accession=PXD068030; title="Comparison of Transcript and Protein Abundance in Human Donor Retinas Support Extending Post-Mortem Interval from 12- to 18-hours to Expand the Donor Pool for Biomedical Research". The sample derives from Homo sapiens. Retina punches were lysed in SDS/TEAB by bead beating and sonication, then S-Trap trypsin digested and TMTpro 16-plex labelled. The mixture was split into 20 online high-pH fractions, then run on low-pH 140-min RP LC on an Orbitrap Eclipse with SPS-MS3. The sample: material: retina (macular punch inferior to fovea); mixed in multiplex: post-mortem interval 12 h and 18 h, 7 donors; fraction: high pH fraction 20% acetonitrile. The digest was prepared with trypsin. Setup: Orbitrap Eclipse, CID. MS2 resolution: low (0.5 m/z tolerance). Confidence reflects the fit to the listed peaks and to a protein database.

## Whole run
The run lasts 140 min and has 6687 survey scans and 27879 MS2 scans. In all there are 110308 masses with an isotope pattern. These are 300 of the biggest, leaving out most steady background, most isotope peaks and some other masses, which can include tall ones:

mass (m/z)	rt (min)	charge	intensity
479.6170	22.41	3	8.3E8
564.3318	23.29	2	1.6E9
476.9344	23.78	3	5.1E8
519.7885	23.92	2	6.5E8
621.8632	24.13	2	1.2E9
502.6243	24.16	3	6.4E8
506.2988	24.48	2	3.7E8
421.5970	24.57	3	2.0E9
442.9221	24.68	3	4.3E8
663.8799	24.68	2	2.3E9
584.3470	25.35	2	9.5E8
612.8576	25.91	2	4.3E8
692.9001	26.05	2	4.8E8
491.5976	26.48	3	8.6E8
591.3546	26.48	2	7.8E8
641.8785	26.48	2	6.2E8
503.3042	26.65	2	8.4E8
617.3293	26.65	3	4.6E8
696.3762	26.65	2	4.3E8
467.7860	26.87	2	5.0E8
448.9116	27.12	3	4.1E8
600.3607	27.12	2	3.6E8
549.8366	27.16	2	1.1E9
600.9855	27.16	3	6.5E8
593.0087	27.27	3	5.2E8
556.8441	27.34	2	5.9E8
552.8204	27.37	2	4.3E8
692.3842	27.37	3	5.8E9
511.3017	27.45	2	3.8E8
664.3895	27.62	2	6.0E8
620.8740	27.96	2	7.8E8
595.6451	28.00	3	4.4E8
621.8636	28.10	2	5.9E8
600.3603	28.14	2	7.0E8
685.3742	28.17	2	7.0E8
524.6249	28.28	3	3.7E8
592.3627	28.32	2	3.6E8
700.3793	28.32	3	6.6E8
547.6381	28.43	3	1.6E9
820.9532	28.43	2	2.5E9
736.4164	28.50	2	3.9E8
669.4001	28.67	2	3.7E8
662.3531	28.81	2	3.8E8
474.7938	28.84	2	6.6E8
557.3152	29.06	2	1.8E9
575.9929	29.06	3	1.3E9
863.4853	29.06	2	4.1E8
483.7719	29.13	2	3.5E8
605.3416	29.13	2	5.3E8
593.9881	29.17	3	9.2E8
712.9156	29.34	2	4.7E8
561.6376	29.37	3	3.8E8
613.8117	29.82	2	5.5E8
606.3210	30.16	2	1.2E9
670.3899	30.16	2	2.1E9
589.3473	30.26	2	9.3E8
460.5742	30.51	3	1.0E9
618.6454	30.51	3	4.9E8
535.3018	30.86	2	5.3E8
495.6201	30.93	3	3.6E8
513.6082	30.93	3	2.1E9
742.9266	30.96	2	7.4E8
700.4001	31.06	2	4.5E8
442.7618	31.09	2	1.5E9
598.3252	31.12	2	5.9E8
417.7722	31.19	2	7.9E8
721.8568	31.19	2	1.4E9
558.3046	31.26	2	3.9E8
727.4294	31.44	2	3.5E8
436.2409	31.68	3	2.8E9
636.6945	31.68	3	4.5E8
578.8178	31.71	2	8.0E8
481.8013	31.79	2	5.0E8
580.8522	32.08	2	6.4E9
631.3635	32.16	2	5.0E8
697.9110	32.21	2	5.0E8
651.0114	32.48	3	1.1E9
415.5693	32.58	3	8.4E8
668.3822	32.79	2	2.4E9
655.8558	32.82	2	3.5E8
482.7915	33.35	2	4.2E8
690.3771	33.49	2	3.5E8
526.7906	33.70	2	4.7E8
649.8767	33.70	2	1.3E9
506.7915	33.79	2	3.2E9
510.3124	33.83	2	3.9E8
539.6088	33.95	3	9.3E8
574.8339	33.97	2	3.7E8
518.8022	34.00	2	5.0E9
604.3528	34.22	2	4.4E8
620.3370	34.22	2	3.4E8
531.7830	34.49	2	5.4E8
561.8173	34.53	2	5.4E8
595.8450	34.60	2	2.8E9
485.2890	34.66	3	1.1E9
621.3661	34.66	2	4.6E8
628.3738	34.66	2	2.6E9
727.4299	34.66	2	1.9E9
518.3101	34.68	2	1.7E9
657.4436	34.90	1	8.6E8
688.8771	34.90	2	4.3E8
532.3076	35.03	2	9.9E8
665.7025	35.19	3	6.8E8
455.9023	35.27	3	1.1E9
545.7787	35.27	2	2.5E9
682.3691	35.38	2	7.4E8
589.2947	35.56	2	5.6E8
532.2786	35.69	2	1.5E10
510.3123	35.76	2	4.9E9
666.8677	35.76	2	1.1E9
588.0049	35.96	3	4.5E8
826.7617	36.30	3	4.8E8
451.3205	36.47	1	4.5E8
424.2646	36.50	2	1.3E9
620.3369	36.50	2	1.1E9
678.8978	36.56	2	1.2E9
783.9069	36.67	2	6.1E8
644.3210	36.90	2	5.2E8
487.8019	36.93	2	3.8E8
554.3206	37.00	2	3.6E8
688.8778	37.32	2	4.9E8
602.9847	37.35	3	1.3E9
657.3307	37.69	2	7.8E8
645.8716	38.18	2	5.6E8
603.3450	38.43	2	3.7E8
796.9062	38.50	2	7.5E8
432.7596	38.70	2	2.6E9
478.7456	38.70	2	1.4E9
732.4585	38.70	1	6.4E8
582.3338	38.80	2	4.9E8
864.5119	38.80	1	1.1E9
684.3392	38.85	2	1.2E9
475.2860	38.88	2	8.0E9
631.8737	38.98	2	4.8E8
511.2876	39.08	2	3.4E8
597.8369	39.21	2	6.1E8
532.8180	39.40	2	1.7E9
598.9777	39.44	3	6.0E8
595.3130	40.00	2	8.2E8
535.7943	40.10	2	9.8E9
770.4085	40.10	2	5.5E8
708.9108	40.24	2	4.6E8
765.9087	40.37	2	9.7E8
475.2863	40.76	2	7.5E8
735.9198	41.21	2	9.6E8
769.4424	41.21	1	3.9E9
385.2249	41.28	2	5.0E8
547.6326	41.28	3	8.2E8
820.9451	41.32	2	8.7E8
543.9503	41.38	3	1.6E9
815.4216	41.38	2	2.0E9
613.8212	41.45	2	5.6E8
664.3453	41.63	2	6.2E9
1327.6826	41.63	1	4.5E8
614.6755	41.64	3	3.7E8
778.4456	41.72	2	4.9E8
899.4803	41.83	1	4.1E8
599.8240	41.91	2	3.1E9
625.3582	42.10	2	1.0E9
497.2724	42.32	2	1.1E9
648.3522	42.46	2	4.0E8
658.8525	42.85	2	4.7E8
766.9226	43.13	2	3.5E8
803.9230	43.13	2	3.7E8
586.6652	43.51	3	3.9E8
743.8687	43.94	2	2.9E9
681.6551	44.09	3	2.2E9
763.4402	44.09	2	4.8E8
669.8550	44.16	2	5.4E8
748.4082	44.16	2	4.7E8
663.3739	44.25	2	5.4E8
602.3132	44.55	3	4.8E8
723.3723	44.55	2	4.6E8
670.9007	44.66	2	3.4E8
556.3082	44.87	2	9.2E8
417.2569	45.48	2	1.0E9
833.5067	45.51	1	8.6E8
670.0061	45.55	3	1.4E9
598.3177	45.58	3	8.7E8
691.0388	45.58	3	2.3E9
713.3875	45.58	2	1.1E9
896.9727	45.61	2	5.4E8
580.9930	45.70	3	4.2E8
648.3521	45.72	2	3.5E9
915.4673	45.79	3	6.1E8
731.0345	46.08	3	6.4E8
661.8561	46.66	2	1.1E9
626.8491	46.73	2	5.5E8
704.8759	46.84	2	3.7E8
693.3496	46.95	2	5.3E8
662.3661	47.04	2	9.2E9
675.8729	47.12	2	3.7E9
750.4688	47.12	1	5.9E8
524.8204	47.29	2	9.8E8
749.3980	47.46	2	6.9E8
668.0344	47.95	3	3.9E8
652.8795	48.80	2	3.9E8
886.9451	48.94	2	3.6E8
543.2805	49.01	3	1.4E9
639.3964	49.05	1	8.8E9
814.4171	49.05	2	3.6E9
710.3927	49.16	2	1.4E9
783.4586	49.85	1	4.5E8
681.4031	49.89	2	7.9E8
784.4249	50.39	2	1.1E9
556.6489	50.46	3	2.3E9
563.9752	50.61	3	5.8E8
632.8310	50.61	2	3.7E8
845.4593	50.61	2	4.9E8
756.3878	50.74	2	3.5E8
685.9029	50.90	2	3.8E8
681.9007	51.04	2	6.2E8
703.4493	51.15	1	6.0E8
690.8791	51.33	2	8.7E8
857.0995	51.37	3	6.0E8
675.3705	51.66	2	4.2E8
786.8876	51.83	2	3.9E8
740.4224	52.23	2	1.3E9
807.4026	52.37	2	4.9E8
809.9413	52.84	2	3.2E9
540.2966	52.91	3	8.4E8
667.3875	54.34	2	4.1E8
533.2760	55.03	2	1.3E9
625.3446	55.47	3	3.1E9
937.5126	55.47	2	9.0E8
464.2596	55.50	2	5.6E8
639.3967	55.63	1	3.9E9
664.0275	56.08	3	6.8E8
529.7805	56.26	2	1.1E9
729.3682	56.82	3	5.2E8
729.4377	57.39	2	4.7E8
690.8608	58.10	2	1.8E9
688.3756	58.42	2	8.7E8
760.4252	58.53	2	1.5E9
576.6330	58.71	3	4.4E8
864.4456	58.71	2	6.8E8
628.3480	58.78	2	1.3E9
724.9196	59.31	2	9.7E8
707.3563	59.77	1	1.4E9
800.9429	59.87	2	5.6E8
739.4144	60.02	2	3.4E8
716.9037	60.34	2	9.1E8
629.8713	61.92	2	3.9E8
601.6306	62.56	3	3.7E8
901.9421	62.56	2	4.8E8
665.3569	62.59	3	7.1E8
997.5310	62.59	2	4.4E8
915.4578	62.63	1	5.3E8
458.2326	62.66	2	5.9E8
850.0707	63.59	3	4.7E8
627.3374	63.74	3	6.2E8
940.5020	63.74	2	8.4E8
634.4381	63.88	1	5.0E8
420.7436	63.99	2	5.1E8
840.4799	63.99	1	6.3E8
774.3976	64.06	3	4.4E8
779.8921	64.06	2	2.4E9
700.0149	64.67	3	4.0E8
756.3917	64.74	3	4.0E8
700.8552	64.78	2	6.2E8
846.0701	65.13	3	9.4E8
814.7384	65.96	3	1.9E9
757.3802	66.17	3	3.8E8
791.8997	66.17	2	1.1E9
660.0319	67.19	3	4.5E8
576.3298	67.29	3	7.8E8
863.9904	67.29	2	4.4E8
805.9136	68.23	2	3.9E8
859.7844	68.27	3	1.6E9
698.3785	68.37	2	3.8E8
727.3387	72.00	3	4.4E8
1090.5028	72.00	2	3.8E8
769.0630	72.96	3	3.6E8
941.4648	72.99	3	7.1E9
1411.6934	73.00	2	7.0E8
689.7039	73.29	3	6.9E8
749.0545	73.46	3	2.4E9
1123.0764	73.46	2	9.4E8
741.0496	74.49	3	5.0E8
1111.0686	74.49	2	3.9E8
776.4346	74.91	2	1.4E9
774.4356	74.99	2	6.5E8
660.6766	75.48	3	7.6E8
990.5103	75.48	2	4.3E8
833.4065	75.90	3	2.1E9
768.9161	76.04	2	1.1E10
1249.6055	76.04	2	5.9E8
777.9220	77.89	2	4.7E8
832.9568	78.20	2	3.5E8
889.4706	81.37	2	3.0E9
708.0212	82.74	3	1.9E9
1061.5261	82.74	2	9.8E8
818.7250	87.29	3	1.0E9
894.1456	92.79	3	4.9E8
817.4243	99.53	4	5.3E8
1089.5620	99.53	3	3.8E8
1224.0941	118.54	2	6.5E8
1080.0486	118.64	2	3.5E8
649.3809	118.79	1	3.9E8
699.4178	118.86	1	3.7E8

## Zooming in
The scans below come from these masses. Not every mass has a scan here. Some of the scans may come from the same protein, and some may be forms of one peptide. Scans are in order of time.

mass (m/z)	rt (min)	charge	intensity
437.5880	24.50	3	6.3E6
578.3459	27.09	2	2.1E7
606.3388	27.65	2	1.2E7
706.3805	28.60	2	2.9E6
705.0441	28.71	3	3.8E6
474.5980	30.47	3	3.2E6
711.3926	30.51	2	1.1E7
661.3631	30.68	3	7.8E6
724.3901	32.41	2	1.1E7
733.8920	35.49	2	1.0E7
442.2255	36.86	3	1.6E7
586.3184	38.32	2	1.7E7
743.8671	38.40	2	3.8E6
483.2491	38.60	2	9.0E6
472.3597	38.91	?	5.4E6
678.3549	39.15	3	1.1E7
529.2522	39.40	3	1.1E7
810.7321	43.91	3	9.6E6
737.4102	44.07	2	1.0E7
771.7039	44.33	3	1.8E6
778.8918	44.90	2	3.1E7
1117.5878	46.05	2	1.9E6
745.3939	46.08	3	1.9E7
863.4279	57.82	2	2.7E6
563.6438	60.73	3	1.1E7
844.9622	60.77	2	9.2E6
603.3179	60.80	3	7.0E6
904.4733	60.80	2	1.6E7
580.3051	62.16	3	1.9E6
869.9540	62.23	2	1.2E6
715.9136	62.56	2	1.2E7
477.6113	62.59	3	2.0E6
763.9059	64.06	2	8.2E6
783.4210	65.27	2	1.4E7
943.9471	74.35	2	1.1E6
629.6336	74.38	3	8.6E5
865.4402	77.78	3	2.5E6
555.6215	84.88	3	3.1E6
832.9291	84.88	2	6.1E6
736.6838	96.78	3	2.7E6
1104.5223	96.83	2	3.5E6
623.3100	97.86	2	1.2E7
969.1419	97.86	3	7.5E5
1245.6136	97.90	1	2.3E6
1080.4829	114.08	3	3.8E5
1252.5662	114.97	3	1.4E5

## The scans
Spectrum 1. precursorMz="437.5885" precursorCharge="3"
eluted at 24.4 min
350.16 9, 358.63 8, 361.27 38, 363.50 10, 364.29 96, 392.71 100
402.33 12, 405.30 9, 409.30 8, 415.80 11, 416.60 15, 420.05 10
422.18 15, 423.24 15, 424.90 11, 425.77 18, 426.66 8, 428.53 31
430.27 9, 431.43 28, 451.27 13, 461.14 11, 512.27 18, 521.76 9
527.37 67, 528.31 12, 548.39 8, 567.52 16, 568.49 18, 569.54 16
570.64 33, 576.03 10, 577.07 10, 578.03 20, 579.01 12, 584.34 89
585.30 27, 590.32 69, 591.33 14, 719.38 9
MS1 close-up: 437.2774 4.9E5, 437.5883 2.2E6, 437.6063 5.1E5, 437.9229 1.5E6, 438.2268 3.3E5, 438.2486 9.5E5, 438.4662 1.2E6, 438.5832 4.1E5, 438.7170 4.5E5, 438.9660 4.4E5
Annotation: y4 430.27; y5 527.37; y6 584.34; y7^2+ 361.27; y8^2+ 425.77; b2 461.14; b3 590.32; b4^2+ 364.29; b5^2+ 392.71; b8^2+ 512.27; y5 13C 528.31; y6 13C 585.30; b3 13C 591.33
Candidate: (tmtpro)-GVEHGPAAIR
ID confidence: high

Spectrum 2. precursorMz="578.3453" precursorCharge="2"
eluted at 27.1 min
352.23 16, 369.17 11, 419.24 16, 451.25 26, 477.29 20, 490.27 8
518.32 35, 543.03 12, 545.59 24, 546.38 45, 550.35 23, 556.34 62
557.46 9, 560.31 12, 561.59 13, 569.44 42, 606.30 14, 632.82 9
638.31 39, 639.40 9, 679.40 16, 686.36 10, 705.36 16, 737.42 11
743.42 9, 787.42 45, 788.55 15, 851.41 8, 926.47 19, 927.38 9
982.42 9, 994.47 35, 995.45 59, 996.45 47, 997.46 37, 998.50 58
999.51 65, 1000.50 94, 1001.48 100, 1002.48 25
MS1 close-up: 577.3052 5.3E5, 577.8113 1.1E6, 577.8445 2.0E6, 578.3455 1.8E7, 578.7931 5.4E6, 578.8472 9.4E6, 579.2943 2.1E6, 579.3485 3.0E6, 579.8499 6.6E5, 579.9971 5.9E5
Annotation: y3 369.17; y6 638.31; y7 737.42; b1 419.24; b2 518.32; b4 686.36; b5 787.42; y3-NH3 352.23; a2 490.27; prec-H2O^2+ 569.44; y6 13C 639.40; b5 13C 788.55
Candidate: (tmtpro)-NVPATPPR
ID confidence: high

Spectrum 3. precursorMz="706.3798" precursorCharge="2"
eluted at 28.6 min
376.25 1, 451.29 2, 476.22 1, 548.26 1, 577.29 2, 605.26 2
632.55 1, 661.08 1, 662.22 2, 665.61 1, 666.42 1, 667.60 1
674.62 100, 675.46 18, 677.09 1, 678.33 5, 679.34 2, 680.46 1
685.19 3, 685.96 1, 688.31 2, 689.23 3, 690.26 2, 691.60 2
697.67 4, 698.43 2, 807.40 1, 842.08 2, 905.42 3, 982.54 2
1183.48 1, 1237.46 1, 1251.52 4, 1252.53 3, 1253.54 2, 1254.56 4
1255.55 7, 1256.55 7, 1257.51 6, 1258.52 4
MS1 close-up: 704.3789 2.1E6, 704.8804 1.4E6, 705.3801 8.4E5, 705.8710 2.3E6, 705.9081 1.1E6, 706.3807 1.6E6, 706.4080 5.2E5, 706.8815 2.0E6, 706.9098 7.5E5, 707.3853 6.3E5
Annotation: y5 605.26; b3-NH3 662.22
Candidate: (tmtpro)-VQM(ox)QELSTR
ID confidence: low

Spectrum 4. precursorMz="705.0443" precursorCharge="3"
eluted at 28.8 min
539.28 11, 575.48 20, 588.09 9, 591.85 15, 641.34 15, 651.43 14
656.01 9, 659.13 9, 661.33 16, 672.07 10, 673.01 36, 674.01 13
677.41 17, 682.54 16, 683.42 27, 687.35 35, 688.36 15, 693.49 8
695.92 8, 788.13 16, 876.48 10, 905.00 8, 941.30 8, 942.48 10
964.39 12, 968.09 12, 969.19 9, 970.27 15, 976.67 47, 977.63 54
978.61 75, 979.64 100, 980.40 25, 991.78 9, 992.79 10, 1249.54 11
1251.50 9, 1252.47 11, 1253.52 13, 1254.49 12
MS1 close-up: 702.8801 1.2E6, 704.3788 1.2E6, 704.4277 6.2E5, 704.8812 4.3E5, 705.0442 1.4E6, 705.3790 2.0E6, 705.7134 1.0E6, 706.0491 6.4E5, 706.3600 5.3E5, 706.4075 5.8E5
Annotation: y4 539.28; y8 964.39; y12^2+ 876.48; b5^2+ 575.48; b9^2+ 788.13; b12^2+ 970.27
Candidate: (tmtpro)-GPEEK(tmtpro)PAQESNYR
ID confidence: fairly high

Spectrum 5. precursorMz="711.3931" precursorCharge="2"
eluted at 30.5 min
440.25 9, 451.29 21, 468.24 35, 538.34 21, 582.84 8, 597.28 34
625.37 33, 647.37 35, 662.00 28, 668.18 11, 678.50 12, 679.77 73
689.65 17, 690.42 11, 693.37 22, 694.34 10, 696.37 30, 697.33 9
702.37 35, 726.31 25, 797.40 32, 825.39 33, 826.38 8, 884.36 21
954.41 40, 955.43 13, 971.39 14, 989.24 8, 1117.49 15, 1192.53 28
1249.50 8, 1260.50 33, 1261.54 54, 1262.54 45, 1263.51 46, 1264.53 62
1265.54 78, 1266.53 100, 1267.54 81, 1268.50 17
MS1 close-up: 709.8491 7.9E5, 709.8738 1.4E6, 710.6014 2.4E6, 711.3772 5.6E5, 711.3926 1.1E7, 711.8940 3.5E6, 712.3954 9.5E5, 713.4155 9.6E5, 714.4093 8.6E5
Annotation: y1 451.29; y2 538.34; y3 625.37; y4 696.37; y5 825.39; y6 954.41; b1 468.24; b2 597.28; b3 726.31; b4 797.40; b5 884.36; b6 971.39; a1 440.25; prec-H2O^2+ 702.37; y4 13C 697.33; y5 13C 826.38; y6 13C 955.43
Candidate: (tmtpro)-YEEASSK(tmtpro)
ID confidence: high

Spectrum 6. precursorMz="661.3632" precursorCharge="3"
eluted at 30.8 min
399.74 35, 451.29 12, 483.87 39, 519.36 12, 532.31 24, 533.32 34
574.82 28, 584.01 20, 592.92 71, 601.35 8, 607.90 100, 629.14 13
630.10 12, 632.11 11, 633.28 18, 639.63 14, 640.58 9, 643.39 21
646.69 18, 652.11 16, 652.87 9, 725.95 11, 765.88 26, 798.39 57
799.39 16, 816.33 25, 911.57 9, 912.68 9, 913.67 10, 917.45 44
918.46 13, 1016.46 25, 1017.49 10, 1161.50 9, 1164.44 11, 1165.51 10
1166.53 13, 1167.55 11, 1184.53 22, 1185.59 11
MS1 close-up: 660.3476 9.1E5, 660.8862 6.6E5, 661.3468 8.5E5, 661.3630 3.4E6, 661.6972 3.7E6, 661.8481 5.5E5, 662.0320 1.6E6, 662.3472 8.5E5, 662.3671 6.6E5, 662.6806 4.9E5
Annotation: y7 816.33; y8 917.45; y9 1016.46; y11 1184.53; y11^2+ 592.92; b4 798.39; b4^2+ 399.74; b6^2+ 483.87; b7^2+ 533.32; b3-H2O 643.39; b8-H2O^2+ 574.82; a3 633.28; b2 or y4 532.31; b8^2+ or y11-H2O^2+ 584.01; y13^2+ or b11^2+ 725.95; b8 or y11-H2O 1166.53; b4 13C 799.39; y8 13C 918.46; y9 13C 1017.49; y11 13C 1185.59
Candidate: (tmtpro)-QVEHPAVTGNLQTQR
ID confidence: fairly high

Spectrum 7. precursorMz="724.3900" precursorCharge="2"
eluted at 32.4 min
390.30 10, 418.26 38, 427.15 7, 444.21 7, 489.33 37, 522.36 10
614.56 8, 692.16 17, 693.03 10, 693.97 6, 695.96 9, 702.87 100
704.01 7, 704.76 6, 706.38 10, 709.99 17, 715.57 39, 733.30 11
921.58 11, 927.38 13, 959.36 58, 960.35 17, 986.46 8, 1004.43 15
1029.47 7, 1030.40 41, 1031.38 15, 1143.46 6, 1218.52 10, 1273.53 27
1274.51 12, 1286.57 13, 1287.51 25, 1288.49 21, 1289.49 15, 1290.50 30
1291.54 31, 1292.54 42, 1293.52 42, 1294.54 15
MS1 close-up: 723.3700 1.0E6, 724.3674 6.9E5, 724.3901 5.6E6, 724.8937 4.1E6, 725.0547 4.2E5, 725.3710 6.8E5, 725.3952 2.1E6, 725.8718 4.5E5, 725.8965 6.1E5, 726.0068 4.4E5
Annotation: y4 444.21; y7 733.30; y9 959.36; y10 1030.40; b1 418.26; b2 489.33; b7 1004.43; b10 1273.53; y4-NH3 427.15; b7-H2O 986.46; a1 390.30; prec-H2O^2+ 715.57; y9 13C 960.35; y10 13C 1031.38; b10 13C 1274.51
Candidate: (tmtpro)-LAPETTSPGDR
ID confidence: high

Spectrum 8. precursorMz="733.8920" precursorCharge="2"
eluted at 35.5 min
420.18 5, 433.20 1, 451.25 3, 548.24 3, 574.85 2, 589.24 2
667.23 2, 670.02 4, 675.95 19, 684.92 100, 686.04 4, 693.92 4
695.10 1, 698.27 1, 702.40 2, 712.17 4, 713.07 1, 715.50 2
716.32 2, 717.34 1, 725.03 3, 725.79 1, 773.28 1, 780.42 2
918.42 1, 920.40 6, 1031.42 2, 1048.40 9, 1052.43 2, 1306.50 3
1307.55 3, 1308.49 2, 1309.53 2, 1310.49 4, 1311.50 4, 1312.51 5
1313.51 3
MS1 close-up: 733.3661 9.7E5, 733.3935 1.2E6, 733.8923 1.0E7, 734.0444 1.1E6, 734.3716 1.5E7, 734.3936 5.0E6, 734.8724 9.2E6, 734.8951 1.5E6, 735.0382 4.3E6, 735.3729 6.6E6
Annotation: y5 589.24; y6 675.95; y9 1048.40; b2 548.24; y8-H2O^2+ 451.25; prec-H2O^2+ 725.03
Candidate: (tmtpro)-NESRSGSNRR
ID confidence: medium

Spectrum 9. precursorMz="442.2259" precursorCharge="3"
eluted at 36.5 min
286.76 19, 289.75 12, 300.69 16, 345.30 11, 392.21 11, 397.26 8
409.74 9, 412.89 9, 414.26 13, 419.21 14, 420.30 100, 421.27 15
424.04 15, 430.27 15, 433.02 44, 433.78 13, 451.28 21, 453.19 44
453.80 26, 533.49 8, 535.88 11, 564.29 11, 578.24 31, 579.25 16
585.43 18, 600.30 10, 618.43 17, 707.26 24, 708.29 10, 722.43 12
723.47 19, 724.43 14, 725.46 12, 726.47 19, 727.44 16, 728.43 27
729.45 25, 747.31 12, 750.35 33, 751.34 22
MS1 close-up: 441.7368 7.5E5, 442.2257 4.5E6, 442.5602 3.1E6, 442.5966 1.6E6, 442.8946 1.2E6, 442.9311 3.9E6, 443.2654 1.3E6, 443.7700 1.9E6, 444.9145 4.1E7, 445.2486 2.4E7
Annotation: y3 392.21; y4 578.24; y4^2+ 289.75; y5 707.26; y7^2+ 453.19; b1 420.30; b3 618.43; b4 747.31; b6^2+ 535.88; b7^2+ 585.43; b3-H2O 600.30; b1 13C 421.27; y4 13C 579.25; y5 13C 708.29
Candidate: (tmtpro)-DPTEWHVH
ID confidence: high

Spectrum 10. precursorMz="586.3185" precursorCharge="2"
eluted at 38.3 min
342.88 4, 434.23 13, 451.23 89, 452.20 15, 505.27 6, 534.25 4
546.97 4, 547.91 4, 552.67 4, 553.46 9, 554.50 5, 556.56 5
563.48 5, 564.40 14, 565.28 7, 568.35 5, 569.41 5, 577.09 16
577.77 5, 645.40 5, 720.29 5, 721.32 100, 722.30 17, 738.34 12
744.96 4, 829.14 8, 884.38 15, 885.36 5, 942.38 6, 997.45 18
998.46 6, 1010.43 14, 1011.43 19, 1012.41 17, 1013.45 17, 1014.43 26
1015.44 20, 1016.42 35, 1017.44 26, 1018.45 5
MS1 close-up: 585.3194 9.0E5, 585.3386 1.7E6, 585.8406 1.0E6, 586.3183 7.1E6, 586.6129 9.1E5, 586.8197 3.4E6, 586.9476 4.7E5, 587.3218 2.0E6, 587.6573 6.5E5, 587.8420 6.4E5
Annotation: y3 451.23; y6 738.34; b1 434.23; b2 505.27; b4 721.32; b5 884.38; b6 997.45; y6-H2O 720.29; prec-H2O^2+ 577.09; y3 13C 452.20; b4 13C 722.30; b5 13C 885.36; b6 13C 998.46
Candidate: (tmtpro)-EATDYLR
ID confidence: high

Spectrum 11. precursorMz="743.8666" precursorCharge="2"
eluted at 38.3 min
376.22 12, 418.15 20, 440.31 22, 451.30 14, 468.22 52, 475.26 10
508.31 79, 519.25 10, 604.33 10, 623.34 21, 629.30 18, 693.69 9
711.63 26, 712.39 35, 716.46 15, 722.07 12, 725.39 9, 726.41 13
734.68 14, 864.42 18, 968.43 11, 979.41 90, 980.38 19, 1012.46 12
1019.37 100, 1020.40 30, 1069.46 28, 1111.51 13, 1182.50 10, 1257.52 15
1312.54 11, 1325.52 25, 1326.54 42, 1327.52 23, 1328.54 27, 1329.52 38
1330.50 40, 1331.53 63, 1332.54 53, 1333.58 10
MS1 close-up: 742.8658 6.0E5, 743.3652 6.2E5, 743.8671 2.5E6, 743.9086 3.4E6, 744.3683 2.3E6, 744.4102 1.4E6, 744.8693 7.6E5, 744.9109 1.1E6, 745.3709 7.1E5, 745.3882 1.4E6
Annotation: y3 418.15; y9 1019.37; b1 468.22; b7 1069.46; b9 1312.54; a1 440.31; prec-H2O^2+ 734.68; y9 13C 1020.40
Candidate: (tmtpro)-YPAGNFDNER
ID confidence: fairly high

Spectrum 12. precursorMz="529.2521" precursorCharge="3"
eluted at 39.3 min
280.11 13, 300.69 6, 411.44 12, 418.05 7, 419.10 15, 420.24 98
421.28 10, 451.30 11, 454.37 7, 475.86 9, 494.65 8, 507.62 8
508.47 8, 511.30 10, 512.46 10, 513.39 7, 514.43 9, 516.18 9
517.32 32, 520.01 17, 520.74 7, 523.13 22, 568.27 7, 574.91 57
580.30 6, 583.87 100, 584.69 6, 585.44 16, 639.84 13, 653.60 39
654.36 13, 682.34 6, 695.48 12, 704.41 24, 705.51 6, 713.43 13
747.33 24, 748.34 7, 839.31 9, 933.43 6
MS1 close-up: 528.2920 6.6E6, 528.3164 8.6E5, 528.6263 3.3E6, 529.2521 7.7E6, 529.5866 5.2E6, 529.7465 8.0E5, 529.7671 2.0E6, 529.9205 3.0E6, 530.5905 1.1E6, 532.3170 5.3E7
Against scan 9, the neutral mass is about 261.08 Da heavier. Recurring here: that scan's b4 and b7^2+. Moved by the same mass, divided by the ion's charge: that scan's y4 to 839.31 (y6 here), y7^2+ to 583.87 (y9^2+ here).
Annotation: y2 280.11; y4 516.18; y6 839.31; y9^2+ 583.87; b2 517.32; b4 747.33; b5 933.43; b7^2+ 585.44; b8^2+ 653.60; b9^2+ 704.41; y7-H2O^2+ 475.86; y9-H2O^2+ 574.91; b9-H2O^2+ 695.48; b1 or y6^2+ 420.24; b4 13C 748.34
Candidate: (tmtpro)-DPTEWHVHTC(cam)
ID confidence: high

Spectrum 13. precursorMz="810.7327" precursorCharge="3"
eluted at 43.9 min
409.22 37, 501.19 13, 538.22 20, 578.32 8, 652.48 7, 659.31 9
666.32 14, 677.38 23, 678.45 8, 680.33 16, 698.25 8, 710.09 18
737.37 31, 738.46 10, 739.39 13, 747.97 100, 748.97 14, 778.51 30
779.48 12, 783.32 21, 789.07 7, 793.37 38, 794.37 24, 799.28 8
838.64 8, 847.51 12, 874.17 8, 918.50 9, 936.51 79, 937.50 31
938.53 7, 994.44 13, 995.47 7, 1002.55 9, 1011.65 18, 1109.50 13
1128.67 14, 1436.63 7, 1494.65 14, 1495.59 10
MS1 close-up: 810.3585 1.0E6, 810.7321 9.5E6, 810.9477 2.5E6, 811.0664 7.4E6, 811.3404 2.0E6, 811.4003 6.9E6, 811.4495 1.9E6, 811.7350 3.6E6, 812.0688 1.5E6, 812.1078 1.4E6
Annotation: y3 409.22; y4 538.22; y5 666.32; y6 737.37; y8 994.44; y9 1109.50; y12 1494.65; y12^2+ 747.97; b3 578.32; b4 677.38; b5 778.51; b7 936.51; b11 1436.63; b13^2+ 847.51; b16^2+ 1011.65; b18^2+ 1128.67; b4-H2O 659.31; b10-H2O^2+ 652.48; b11-H2O^2+ 710.09; b13-H2O^2+ 838.64; b14-H2O^2+ 874.17; b16-H2O^2+ 1002.55; b4 13C 678.45; y6 13C 738.46; b5 13C 779.48; b7 13C 937.50; y8 13C 995.47; y12 13C 1495.59
Candidate: (tmtpro)-ATTVTGTPC(cam)QDWAAQEPHR
ID confidence: high

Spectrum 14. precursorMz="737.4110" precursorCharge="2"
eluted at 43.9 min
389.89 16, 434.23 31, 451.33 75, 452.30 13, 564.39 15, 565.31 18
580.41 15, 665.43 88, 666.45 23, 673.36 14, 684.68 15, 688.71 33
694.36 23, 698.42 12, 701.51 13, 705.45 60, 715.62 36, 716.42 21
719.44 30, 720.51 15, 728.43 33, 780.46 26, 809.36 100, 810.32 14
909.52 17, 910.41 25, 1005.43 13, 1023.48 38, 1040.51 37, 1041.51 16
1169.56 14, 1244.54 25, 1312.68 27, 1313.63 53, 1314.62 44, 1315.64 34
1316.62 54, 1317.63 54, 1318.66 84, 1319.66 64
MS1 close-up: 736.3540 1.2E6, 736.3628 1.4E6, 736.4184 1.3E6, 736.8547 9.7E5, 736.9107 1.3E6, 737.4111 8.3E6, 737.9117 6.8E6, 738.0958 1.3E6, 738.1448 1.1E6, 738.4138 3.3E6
Annotation: y1 451.33; y2 564.39; y3 665.43; y4 780.46; y5 909.52; y6 1040.51; b1 434.23; b2 565.31; b3 694.36; b4 809.36; b5 910.41; b6 1023.48; b6-H2O 1005.43; prec-H2O^2+ 728.43; y1 13C 452.30; y3 13C 666.45; b4 13C 810.32; y6 13C 1041.51
Candidate: (tmtpro)-EMEDTIK(tmtpro)
ID confidence: high

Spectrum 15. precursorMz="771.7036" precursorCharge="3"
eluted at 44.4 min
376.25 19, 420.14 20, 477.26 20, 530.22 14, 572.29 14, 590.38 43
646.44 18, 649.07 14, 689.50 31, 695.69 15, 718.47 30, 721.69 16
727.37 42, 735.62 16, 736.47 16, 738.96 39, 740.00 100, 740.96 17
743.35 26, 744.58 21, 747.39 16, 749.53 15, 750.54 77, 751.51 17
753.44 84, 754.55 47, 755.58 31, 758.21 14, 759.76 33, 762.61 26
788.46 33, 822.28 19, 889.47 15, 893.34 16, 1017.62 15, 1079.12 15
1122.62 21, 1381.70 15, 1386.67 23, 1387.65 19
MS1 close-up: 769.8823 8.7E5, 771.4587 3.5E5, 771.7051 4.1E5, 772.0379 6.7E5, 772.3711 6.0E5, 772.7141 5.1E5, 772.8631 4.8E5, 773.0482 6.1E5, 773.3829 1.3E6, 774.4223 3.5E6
Annotation: y4 530.22; y6 822.28; y7 893.34; y10^2+ 649.07; b1 376.25; b4 689.50; b5 788.46; b6 889.47; b7 1017.62; b9^2+ 646.44
Candidate: (tmtpro)-AAELVTQNC(cam)EAYEAHM(ox)R
ID confidence: high

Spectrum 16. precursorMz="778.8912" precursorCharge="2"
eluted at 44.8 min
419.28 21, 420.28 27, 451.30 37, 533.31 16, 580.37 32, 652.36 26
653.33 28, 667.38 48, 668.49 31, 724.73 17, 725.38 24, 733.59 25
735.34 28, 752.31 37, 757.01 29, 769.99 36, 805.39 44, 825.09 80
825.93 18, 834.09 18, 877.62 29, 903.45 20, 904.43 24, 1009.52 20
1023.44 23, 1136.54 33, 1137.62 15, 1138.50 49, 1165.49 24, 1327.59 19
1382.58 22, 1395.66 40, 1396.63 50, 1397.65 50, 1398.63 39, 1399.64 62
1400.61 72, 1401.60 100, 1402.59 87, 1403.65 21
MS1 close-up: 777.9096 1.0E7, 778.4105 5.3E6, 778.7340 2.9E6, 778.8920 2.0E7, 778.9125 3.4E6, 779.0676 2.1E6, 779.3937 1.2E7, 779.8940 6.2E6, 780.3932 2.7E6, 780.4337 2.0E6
Annotation: y3 419.28; y7 805.39; y10 1165.49; b4 752.31; b7 1009.52; b8 1138.50; b10 1382.58; b4-NH3 735.34; prec-H2O^2+ 769.99
Candidate: (tmtpro)-SC(cam)AETGVELMR
ID confidence: medium

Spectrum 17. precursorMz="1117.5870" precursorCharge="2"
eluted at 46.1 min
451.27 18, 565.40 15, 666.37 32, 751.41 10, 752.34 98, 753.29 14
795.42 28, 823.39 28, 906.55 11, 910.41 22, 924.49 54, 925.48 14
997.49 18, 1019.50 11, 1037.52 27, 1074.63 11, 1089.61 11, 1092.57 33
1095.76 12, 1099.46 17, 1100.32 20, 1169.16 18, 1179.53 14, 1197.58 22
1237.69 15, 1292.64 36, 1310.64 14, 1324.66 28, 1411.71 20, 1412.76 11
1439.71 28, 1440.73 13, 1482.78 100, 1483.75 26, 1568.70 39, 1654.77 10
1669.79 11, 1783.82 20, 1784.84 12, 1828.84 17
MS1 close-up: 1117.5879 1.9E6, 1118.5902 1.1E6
Annotation: y1 451.27; y2 565.40; y3 666.37; y4 795.42; y5 924.49; y6 1037.52; y8 1237.69; y9 1324.66; y10 1411.71; y11 1482.78; y13 1654.77; y15 1828.84; b5 752.34; b6 823.39; b7 910.41; b8 997.49; b10 1197.58; b11 1310.64; b12 1439.71; b13 1568.70; b14 1669.79; b15 1783.82; y6-H2O 1019.50; b9-H2O 1092.57; b10-H2O 1179.53; b11-H2O 1292.64; b5 13C 753.29; y5 13C 925.48; y10 13C 1412.76; b12 13C 1440.73; y11 13C 1483.75; b15 13C 1784.84
Candidate: (tmtpro)-TSSGDASSLSIEETNK(tmtpro)
ID confidence: high

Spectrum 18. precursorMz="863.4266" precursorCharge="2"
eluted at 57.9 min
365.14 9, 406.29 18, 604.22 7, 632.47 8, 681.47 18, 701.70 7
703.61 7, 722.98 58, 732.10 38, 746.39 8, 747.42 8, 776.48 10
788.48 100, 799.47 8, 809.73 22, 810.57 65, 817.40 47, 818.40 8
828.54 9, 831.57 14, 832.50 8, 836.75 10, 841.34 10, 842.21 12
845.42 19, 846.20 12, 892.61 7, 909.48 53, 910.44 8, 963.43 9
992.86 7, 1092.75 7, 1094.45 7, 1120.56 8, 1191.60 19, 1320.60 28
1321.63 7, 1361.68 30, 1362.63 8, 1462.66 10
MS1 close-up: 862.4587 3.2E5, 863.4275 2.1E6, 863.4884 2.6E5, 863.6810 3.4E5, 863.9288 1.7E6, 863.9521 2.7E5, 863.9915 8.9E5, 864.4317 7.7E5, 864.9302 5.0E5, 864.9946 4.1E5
Annotation: y3 365.14; y8 817.40; y10 1094.45; y12 1320.60; b1 406.29; b3 632.47; b4 746.39; b5 909.48; b7 1120.56; b8 1191.60; b10 1361.68; b11 1462.66; y8-H2O 799.47; y9-NH3 963.43; b5-NH3 892.61; y8 13C 818.40; b5 13C 910.44; y12 13C 1321.63; b10 13C 1362.63
Candidate: (tmtpro)-TPENYPNAGLTMN
ID confidence: high

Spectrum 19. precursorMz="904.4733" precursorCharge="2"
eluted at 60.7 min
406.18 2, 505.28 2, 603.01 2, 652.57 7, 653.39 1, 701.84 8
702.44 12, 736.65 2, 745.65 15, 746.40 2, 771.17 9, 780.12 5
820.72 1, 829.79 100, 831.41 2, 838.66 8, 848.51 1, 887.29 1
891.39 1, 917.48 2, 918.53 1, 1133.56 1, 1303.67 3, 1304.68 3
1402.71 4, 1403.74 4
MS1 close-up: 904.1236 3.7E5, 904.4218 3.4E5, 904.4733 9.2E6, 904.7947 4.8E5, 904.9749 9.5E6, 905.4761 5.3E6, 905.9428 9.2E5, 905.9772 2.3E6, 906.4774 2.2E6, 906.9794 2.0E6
Annotation: y5 505.28; b6 917.48; b8 1133.56; b10 1303.67; b11 1402.71; b6 13C 918.53; b10 13C 1304.68; b11 13C 1403.74
Candidate: (tmtpro)-EQANAVSEAVVSSVN
ID confidence: fairly high

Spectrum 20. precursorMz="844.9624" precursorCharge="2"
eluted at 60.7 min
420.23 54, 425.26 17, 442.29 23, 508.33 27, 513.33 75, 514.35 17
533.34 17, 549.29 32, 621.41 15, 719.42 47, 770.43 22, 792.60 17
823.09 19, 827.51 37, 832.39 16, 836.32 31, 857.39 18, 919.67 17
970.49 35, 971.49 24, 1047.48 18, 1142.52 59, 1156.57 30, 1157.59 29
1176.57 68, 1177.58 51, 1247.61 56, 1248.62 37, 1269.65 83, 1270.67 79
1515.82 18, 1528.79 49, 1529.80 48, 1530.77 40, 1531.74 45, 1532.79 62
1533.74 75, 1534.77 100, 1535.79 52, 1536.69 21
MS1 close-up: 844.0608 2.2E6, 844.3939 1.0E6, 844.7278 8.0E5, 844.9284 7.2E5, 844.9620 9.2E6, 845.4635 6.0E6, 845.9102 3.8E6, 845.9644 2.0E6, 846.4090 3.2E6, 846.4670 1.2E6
Annotation: y4 442.29; y5 513.33; y7 770.43; y8 857.39; y9 970.49; y11 1156.57; y12 1269.65; b1 420.23; b2 533.34; b4 719.42; b5 832.39; b6 919.67; b7 1047.48; b8 1176.57; b9 1247.61; y4-NH3 425.26; prec-H2O^2+ 836.32; y5 13C 514.35; y9 13C 971.49; b8 13C 1177.58; b9 13C 1248.62; y12 13C 1270.67
Candidate: (tmtpro)-DLGELSQEAPGLR
ID confidence: high

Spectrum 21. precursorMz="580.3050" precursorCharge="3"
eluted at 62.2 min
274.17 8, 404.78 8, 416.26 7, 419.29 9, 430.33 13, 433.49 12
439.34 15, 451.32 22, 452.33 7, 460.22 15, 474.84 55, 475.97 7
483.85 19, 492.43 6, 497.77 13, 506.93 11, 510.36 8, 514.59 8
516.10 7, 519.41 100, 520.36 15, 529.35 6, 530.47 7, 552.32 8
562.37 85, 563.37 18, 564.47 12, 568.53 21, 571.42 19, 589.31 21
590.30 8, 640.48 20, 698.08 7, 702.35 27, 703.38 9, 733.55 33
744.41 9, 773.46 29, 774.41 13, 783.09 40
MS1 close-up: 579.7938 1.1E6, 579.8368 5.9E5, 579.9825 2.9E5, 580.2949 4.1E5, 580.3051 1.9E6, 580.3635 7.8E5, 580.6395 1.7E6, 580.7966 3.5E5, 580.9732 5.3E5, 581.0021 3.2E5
Annotation: y2 274.17; y4 460.22; y5 589.31; y6 702.35; y7 773.46; y11^2+ 552.32; b7^2+ 483.85; b8^2+ 519.41; b10^2+ 640.48; b11^2+ 698.08; b12^2+ 733.55; b13^2+ 783.09; b7-H2O^2+ 474.84; b8-H2O^2+ 510.36; y5 13C 590.30; y6 13C 703.38; y7 13C 774.41
Candidate: (tmtpro)-EMAATSAAIEDAVR
ID confidence: fairly high

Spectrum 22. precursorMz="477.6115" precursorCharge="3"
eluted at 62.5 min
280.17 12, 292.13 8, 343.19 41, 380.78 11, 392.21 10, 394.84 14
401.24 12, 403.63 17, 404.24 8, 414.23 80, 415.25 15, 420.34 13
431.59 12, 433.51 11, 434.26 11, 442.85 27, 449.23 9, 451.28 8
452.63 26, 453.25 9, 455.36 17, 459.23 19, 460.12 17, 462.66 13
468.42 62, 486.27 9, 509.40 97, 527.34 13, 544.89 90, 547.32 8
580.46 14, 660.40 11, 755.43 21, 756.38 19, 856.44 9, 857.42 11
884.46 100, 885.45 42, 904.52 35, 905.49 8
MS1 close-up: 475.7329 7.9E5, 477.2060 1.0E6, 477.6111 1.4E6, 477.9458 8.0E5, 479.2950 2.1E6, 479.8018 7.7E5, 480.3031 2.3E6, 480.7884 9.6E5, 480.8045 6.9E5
Annotation: y3 343.19; y4 414.23; y5 527.34; y8 884.46; y8^2+ 442.85; b2 547.32; b3 660.40; b5 904.52; b5^2+ 453.25; b6^2+ 509.40; b7^2+ 544.89; b8^2+ 580.46; y4 13C 415.25; y8 13C 885.45; b5 13C 905.49
Candidate: (tmtpro)-LEIDEIAAPR
ID confidence: high

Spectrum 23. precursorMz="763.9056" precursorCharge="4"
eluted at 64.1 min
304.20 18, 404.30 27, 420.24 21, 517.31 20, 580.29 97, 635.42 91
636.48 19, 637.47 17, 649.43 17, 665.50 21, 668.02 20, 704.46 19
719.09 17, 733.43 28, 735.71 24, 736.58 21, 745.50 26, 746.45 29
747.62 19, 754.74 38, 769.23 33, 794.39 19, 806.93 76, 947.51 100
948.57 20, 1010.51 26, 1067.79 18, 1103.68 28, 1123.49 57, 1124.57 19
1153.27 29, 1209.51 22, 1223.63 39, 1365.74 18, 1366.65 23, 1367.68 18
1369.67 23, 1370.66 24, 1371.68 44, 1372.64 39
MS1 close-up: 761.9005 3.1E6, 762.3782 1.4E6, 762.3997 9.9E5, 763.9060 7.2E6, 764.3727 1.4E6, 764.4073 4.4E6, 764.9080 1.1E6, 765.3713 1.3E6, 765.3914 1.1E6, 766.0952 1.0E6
Annotation: y3 635.42; y7^2+ 517.31; b17^2+ 1010.51; b19^2+ 1103.68; b20^2+ 1153.27; b21^2+ 1209.51; y3 13C 636.48
Candidate: (tmtpro)-REEGPAETVGSEASDTVEGVLPSK(tmtpro)
ID confidence: fairly high

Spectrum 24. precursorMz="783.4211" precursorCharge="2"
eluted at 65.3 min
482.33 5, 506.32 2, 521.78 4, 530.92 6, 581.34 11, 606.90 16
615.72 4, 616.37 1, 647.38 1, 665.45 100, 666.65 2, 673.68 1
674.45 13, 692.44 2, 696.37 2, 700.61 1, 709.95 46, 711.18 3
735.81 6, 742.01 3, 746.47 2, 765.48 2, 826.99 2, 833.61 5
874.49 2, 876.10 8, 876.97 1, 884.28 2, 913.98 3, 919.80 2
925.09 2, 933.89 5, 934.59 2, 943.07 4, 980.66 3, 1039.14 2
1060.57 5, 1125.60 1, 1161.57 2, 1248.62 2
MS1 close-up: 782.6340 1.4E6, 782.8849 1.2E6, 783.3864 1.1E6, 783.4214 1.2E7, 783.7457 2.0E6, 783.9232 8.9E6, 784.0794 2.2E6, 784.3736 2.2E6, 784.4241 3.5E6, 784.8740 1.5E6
Annotation: y5 506.32; b4 746.47; b5 874.49; b7 1060.57; y7-H2O 674.45
Candidate: (tmtpro)-ENVVQSVTSVAE
ID confidence: fairly high

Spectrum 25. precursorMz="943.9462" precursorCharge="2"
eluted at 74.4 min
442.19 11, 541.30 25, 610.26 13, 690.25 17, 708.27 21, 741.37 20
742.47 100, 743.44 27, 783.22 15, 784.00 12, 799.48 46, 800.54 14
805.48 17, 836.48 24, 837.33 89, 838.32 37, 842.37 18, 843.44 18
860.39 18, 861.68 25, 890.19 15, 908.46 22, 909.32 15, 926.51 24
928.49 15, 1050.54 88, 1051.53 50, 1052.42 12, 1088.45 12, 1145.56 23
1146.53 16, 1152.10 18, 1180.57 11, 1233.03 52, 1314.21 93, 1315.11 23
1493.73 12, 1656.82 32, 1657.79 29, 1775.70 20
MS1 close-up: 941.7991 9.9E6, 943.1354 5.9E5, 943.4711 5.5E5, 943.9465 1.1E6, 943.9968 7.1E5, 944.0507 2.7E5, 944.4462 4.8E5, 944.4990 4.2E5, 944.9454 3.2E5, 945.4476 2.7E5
Annotation: y7 837.33; b5 836.48; b7 1050.54; b11 1493.73; b12 1656.82; y7 13C 838.32; b12 13C 1657.79
Candidate: (tmtpro)-MVETALTPDAC(cam)YPD
ID confidence: fairly high

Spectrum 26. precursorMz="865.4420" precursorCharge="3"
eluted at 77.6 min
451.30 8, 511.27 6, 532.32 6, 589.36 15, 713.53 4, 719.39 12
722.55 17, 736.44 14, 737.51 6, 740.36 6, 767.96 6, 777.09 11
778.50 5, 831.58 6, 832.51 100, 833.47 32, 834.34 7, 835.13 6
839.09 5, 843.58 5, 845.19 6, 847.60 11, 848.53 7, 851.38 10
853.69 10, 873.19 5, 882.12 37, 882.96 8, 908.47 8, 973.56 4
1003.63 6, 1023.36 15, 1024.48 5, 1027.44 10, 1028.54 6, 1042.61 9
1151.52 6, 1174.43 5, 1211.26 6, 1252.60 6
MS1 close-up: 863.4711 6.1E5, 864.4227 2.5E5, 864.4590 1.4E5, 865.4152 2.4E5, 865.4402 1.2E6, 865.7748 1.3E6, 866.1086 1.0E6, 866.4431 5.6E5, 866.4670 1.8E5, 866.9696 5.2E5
Annotation: y4 532.32; y5 589.36; y6 736.44; y7 851.38; y8 908.47; y10 1151.52; y11 1252.60; y14^2+ 777.09; y16^2+ 882.12; b4 719.39; b5 832.51; b7 1042.61; b11^2+ 722.55; b16^2+ 1003.63; y14-H2O^2+ 767.96; b11-H2O^2+ 713.53; y6 13C 737.51
Candidate: (tmtpro)-ADDLLPLGDQTQDGDFGSR(cit)LR
ID confidence: medium
Could also be: (tmtpro)-ADDLLPLGDQTQDGDFGSRLR(cit) (very low)
The site of the modification is ambiguous.

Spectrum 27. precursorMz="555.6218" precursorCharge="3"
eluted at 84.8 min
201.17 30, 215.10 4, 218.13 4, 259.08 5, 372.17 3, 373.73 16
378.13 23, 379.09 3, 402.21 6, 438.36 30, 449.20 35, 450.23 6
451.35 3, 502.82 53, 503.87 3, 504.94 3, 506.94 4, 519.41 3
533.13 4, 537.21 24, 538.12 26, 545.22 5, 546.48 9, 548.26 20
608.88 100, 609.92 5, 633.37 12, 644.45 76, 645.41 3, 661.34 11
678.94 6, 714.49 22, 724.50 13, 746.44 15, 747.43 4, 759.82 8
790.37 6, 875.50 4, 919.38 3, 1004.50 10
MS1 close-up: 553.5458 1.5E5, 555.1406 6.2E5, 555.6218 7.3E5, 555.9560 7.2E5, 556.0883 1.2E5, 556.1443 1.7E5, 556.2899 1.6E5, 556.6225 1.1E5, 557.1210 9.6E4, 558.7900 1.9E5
Annotation: y2 218.13; y3 378.13; y4 449.20; y5 548.26; y6 661.34; y7 790.37; y8 919.38; b3 633.37; b4 746.44; b4^2+ 373.73; b5 875.50; b5^2+ 438.36; b6 1004.50; b6^2+ 502.82; b8^2+ 608.88; b9^2+ 644.45; b10^2+ 724.50; b11^2+ 759.82; b2-NH3 545.22; y3 13C 379.09; y4 13C 450.23; b4 13C 747.43
Candidate: (tmtpro)-EQALEELVAC(cam)AQ
ID confidence: high

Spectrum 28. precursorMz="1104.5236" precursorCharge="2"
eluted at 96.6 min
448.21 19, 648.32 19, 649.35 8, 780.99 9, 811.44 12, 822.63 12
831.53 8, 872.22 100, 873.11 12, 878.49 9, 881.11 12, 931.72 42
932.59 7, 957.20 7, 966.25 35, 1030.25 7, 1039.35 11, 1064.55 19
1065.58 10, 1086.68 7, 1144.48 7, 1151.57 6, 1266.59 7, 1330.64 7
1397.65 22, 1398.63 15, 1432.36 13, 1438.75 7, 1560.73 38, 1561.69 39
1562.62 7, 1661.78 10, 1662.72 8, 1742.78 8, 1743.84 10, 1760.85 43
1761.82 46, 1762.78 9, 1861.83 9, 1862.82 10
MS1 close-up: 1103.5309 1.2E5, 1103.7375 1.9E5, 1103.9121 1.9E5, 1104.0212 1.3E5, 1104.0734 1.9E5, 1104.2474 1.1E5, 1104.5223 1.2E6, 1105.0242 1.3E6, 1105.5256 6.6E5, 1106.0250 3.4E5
Annotation: y4 448.21; y6 648.32; y7 811.44; y10 1144.48; y11 1330.64; b5 878.49; b6 1064.55; b7 1151.57; b8 1266.59; b9 1397.65; b10 1560.73; b11 1661.78; b12 1760.85; b13 1861.83; b12-H2O 1742.78; b12-NH3 1743.84; y6 13C 649.35; b6 13C 1065.58; b9 13C 1398.63; b10 13C 1561.69; b11 13C 1662.72; b12 13C 1761.82; b13 13C 1862.82
Candidate: (tmtpro)-SEVEEWSDMYTVTSQL
ID confidence: high

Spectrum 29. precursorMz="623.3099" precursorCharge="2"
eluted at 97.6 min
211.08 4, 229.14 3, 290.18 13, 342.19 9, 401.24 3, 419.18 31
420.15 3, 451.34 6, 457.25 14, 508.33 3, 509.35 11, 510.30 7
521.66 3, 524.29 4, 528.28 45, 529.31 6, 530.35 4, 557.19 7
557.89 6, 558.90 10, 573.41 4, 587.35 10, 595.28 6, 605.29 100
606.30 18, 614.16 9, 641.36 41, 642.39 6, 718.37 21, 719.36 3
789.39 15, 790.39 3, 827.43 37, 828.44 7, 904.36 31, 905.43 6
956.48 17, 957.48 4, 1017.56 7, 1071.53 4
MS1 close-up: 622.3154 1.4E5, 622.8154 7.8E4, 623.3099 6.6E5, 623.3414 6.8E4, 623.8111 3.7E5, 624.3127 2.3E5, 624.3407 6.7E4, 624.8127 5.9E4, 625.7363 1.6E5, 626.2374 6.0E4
Annotation: y2 290.18; y3 419.18; y4 605.29; y5 718.37; y6 789.39; y7 904.36; y8 1017.56; y8^2+ 509.35; y9^2+ 558.90; b2 229.14; b3 342.19; b4 457.25; b5 528.28; b6 641.36; b7 827.43; b8 956.48; b9 1071.53; y3-H2O 401.24; y4-H2O 587.35; b2-H2O 211.08; prec-H2O^2+ 614.16; y3 13C 420.15; b5 13C 529.31; y4 13C 606.30; b6 13C 642.39; y5 13C 719.36; y6 13C 790.39; b7 13C 828.44; y7 13C 905.43; b8 13C 957.48
Candidate: (ac)-SVLDALWEDR
ID confidence: high

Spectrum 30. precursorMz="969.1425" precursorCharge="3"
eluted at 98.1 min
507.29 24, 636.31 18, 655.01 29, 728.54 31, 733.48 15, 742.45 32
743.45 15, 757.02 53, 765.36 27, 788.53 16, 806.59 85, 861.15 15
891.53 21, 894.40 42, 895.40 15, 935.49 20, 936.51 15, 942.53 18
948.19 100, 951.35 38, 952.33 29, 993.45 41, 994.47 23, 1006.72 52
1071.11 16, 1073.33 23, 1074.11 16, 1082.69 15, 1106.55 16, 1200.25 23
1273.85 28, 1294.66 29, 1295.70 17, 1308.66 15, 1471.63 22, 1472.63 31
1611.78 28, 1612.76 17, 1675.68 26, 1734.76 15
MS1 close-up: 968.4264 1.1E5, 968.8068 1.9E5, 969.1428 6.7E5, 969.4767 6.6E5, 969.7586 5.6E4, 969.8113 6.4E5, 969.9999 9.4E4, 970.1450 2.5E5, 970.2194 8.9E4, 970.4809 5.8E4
Annotation: y4 507.29; y5 636.31; y6 765.36; y7 894.40; y8 993.45; y9 1106.55; y11 1294.66; b8 1308.66; b8^2+ 655.01; b9^2+ 728.54; b10^2+ 757.02; b11 1611.78; b11^2+ 806.59; b15^2+ 1006.72; b16^2+ 1071.11; b18^2+ 1200.25; b19^2+ 1273.85; b13-H2O^2+ 891.53; b14-H2O^2+ 948.19; y7 13C 895.40; y8 13C 994.47; y11 13C 1295.70; b11 13C 1612.76
Candidate: (tmtpro)-LLEEM(ox)DQEFGVSTLVEEEFGQR
ID confidence: fairly high

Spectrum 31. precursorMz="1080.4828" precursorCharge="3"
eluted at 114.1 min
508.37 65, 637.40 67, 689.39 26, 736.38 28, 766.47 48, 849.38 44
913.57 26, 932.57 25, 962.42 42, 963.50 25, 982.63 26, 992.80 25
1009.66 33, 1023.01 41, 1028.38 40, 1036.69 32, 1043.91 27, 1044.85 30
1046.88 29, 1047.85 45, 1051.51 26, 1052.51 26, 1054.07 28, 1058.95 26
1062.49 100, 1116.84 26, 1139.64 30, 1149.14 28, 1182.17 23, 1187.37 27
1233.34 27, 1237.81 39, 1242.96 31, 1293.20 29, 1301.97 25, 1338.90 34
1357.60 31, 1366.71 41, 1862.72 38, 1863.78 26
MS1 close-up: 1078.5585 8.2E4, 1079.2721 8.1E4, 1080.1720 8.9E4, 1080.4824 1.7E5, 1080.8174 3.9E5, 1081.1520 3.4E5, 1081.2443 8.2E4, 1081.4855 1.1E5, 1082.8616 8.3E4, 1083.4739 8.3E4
Annotation: y2 508.37; y3 637.40; y4 766.47; y5 913.57; y6 1028.38; y13^2+ 932.57; y15^2+ 1046.88; y17^2+ 1139.64; y21^2+ 1338.90; y24^3+ 1023.01; b6 736.38; b7 849.38; b8 962.42; b16 1862.72; b21^2+ 1237.81; b22^2+ 1301.97; b23^2+ 1366.71; b18-H2O^2+ 1054.07; b22-H2O^2+ 1293.20; b23-H2O^2+ 1357.60; b8 13C 963.50
Candidate: (ac)-MDQFGDILEGEVDHSFFDSDFEEGK(tmtpro)
ID confidence: high

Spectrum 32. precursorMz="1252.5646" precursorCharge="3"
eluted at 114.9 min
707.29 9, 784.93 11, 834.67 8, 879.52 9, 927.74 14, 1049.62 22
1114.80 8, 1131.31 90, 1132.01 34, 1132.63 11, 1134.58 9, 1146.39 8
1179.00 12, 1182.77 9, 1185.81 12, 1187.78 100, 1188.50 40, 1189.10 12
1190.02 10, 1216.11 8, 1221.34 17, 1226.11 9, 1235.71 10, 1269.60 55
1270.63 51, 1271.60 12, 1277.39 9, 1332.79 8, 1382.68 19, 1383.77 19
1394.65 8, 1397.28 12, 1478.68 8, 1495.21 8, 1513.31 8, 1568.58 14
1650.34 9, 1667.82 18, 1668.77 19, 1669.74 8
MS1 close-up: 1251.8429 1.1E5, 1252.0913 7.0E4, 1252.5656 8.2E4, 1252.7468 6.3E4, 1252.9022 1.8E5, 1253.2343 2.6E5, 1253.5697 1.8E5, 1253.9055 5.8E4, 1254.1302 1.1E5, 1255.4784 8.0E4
Annotation: y12 1269.60; y13 1382.68; b11 1568.58; b11^2+ 784.93; b12 1667.82; b12^2+ 834.67; b16^2+ 1049.62; b17^2+ 1131.31; b18^2+ 1187.78; y14-NH3 1478.68; y12 13C 1270.63; y13 13C 1383.77; b12 13C 1668.77
Candidate: (tmtpro)-ALMDEEDMDDVVDADEYLIPQQGFFSSPSTS
ID confidence: low

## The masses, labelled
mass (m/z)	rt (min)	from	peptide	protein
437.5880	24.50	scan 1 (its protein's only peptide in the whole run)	(tmtpro)-GVEHGPAAIR	ARG2 (rests on one peptide)
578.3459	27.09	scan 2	(tmtpro)-NVPATPPR	SGIP1
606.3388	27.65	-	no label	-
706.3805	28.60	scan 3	(tmtpro)-VQM(ox)QELSTR (only a guess)	DST, if the peptide is right
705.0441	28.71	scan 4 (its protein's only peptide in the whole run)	(tmtpro)-GPEEK(tmtpro)PAQESNYR	SLC20A2 (rests on one peptide)
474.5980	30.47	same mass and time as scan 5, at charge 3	(tmtpro)-YEEASSK(tmtpro)	AIPL1
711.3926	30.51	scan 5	(tmtpro)-YEEASSK(tmtpro)	AIPL1
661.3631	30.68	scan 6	(tmtpro)-QVEHPAVTGNLQTQR	CADM1
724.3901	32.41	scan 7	(tmtpro)-LAPETTSPGDR	PLEKHO2
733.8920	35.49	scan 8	(tmtpro)-NESRSGSNRR (uncertain)	-
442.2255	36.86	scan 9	(tmtpro)-DPTEWHVH	AIPL1
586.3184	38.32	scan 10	(tmtpro)-EATDYLR	DST
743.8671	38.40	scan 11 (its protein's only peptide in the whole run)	(tmtpro)-YPAGNFDNER	NRXN2 (rests on one peptide)
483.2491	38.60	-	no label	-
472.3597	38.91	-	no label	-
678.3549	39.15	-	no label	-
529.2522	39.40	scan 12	(tmtpro)-DPTEWHVHTC(cam)	AIPL1
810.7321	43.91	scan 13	(tmtpro)-ATTVTGTPC(cam)QDWAAQEPHR	PLG
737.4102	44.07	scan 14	(tmtpro)-EMEDTIK(tmtpro)	DST
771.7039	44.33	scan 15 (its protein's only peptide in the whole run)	(tmtpro)-AAELVTQNC(cam)EAYEAHM(ox)R	SCLY (rests on one peptide)
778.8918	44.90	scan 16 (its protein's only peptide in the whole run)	(tmtpro)-SC(cam)AETGVELMR (uncertain)	UBLCP1, if the peptide is right (rests on one peptide)
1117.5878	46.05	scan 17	(tmtpro)-TSSGDASSLSIEETNK(tmtpro)	SART1
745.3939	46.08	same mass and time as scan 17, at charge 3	(tmtpro)-TSSGDASSLSIEETNK(tmtpro)	SART1
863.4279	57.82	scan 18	(tmtpro)-TPENYPNAGLTMN	PLG
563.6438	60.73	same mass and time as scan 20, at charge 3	(tmtpro)-DLGELSQEAPGLR	PLEKHO2
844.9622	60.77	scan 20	(tmtpro)-DLGELSQEAPGLR	PLEKHO2
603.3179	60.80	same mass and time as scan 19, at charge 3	(tmtpro)-EQANAVSEAVVSSVN	SNCG
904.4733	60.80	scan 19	(tmtpro)-EQANAVSEAVVSSVN	SNCG
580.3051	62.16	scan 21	(tmtpro)-EMAATSAAIEDAVR	HIP1R
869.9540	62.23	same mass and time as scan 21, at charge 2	(tmtpro)-EMAATSAAIEDAVR	HIP1R
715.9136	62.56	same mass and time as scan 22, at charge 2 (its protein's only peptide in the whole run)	(tmtpro)-LEIDEIAAPR	METTL14 (rests on one peptide)
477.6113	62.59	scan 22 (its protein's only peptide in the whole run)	(tmtpro)-LEIDEIAAPR	METTL14 (rests on one peptide)
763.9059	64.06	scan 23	(tmtpro)-REEGPAETVGSEASDTVEGVLPSK(tmtpro)	DIDO1
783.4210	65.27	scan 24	(tmtpro)-ENVVQSVTSVAE	SNCG
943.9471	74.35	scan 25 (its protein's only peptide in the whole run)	(tmtpro)-MVETALTPDAC(cam)YPD	JCHAIN (rests on one peptide)
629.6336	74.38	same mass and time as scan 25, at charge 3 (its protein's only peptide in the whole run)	(tmtpro)-MVETALTPDAC(cam)YPD	JCHAIN (rests on one peptide)
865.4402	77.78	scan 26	(tmtpro)-ADDLLPLGDQTQDGDFGSR(cit)LR (site uncertain)	SART1
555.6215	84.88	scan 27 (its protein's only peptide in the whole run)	(tmtpro)-EQALEELVAC(cam)AQ	UBAP1L (rests on one peptide)
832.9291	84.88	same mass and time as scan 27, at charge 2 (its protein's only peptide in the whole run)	(tmtpro)-EQALEELVAC(cam)AQ	UBAP1L (rests on one peptide)
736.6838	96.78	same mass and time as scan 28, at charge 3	(tmtpro)-SEVEEWSDMYTVTSQL	CADM1
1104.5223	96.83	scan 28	(tmtpro)-SEVEEWSDMYTVTSQL	CADM1
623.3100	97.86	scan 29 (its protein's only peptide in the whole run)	(ac)-SVLDALWEDR	BBS5 (rests on one peptide)
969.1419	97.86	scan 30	(tmtpro)-LLEEM(ox)DQEFGVSTLVEEEFGQR	SART1
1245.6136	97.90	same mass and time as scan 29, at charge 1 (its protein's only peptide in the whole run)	(ac)-SVLDALWEDR	BBS5 (rests on one peptide)
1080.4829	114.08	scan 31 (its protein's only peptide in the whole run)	(ac)-MDQFGDILEGEVDHSFFDSDFEEGK(tmtpro)	CFAP97 (rests on one peptide)
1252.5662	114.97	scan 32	(tmtpro)-ALMDEEDMDDVVDADEYLIPQQGFFSSPSTS (uncertain)	EGFR, if the peptide is right

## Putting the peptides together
- Scans 5, 9 and 12: 3 peptides of Aryl-hydrocarbon-interacting protein-like 1 (AIPL1, Q9NZN9). These scans cover residues 112-121 and 194-200 of its 384 residues.
- Scans 6 and 28: 2 peptides of Cell adhesion molecule 1 (CADM1, Q9BY67). These scans cover residues 190-205 and 221-235 of its 442 residues.
- Scans 7 and 20: 2 peptides of Pleckstrin homology domain-containing family O member 2 (PLEKHO2, Q8TD55). These scans cover residues 211-221 and 463-475 of its 490 residues.
- Scans 10 and 14: 2 peptides of Dystonin (DST, Q03001). These scans cover residues 816-822 and 4355-4361 of its 7570 residues. Scan 3 may belong here too.
- Scans 13 and 18: 2 peptides of Plasminogen (PLG, P00747). These scans cover residues 412-424 and 494-512 of its 810 residues.
- Scans 17, 26 and 30: 3 peptides of U4/U6.U5 tri-snRNP-associated protein 1 (SART1, O43290). These scans cover residues 110-125, 223-244 and 420-440 of its 800 residues.
- Scans 19 and 24: 2 peptides of Gamma-synuclein (SNCG, O76070). These scans cover residues 46-57 and 61-75 of its 127 residues.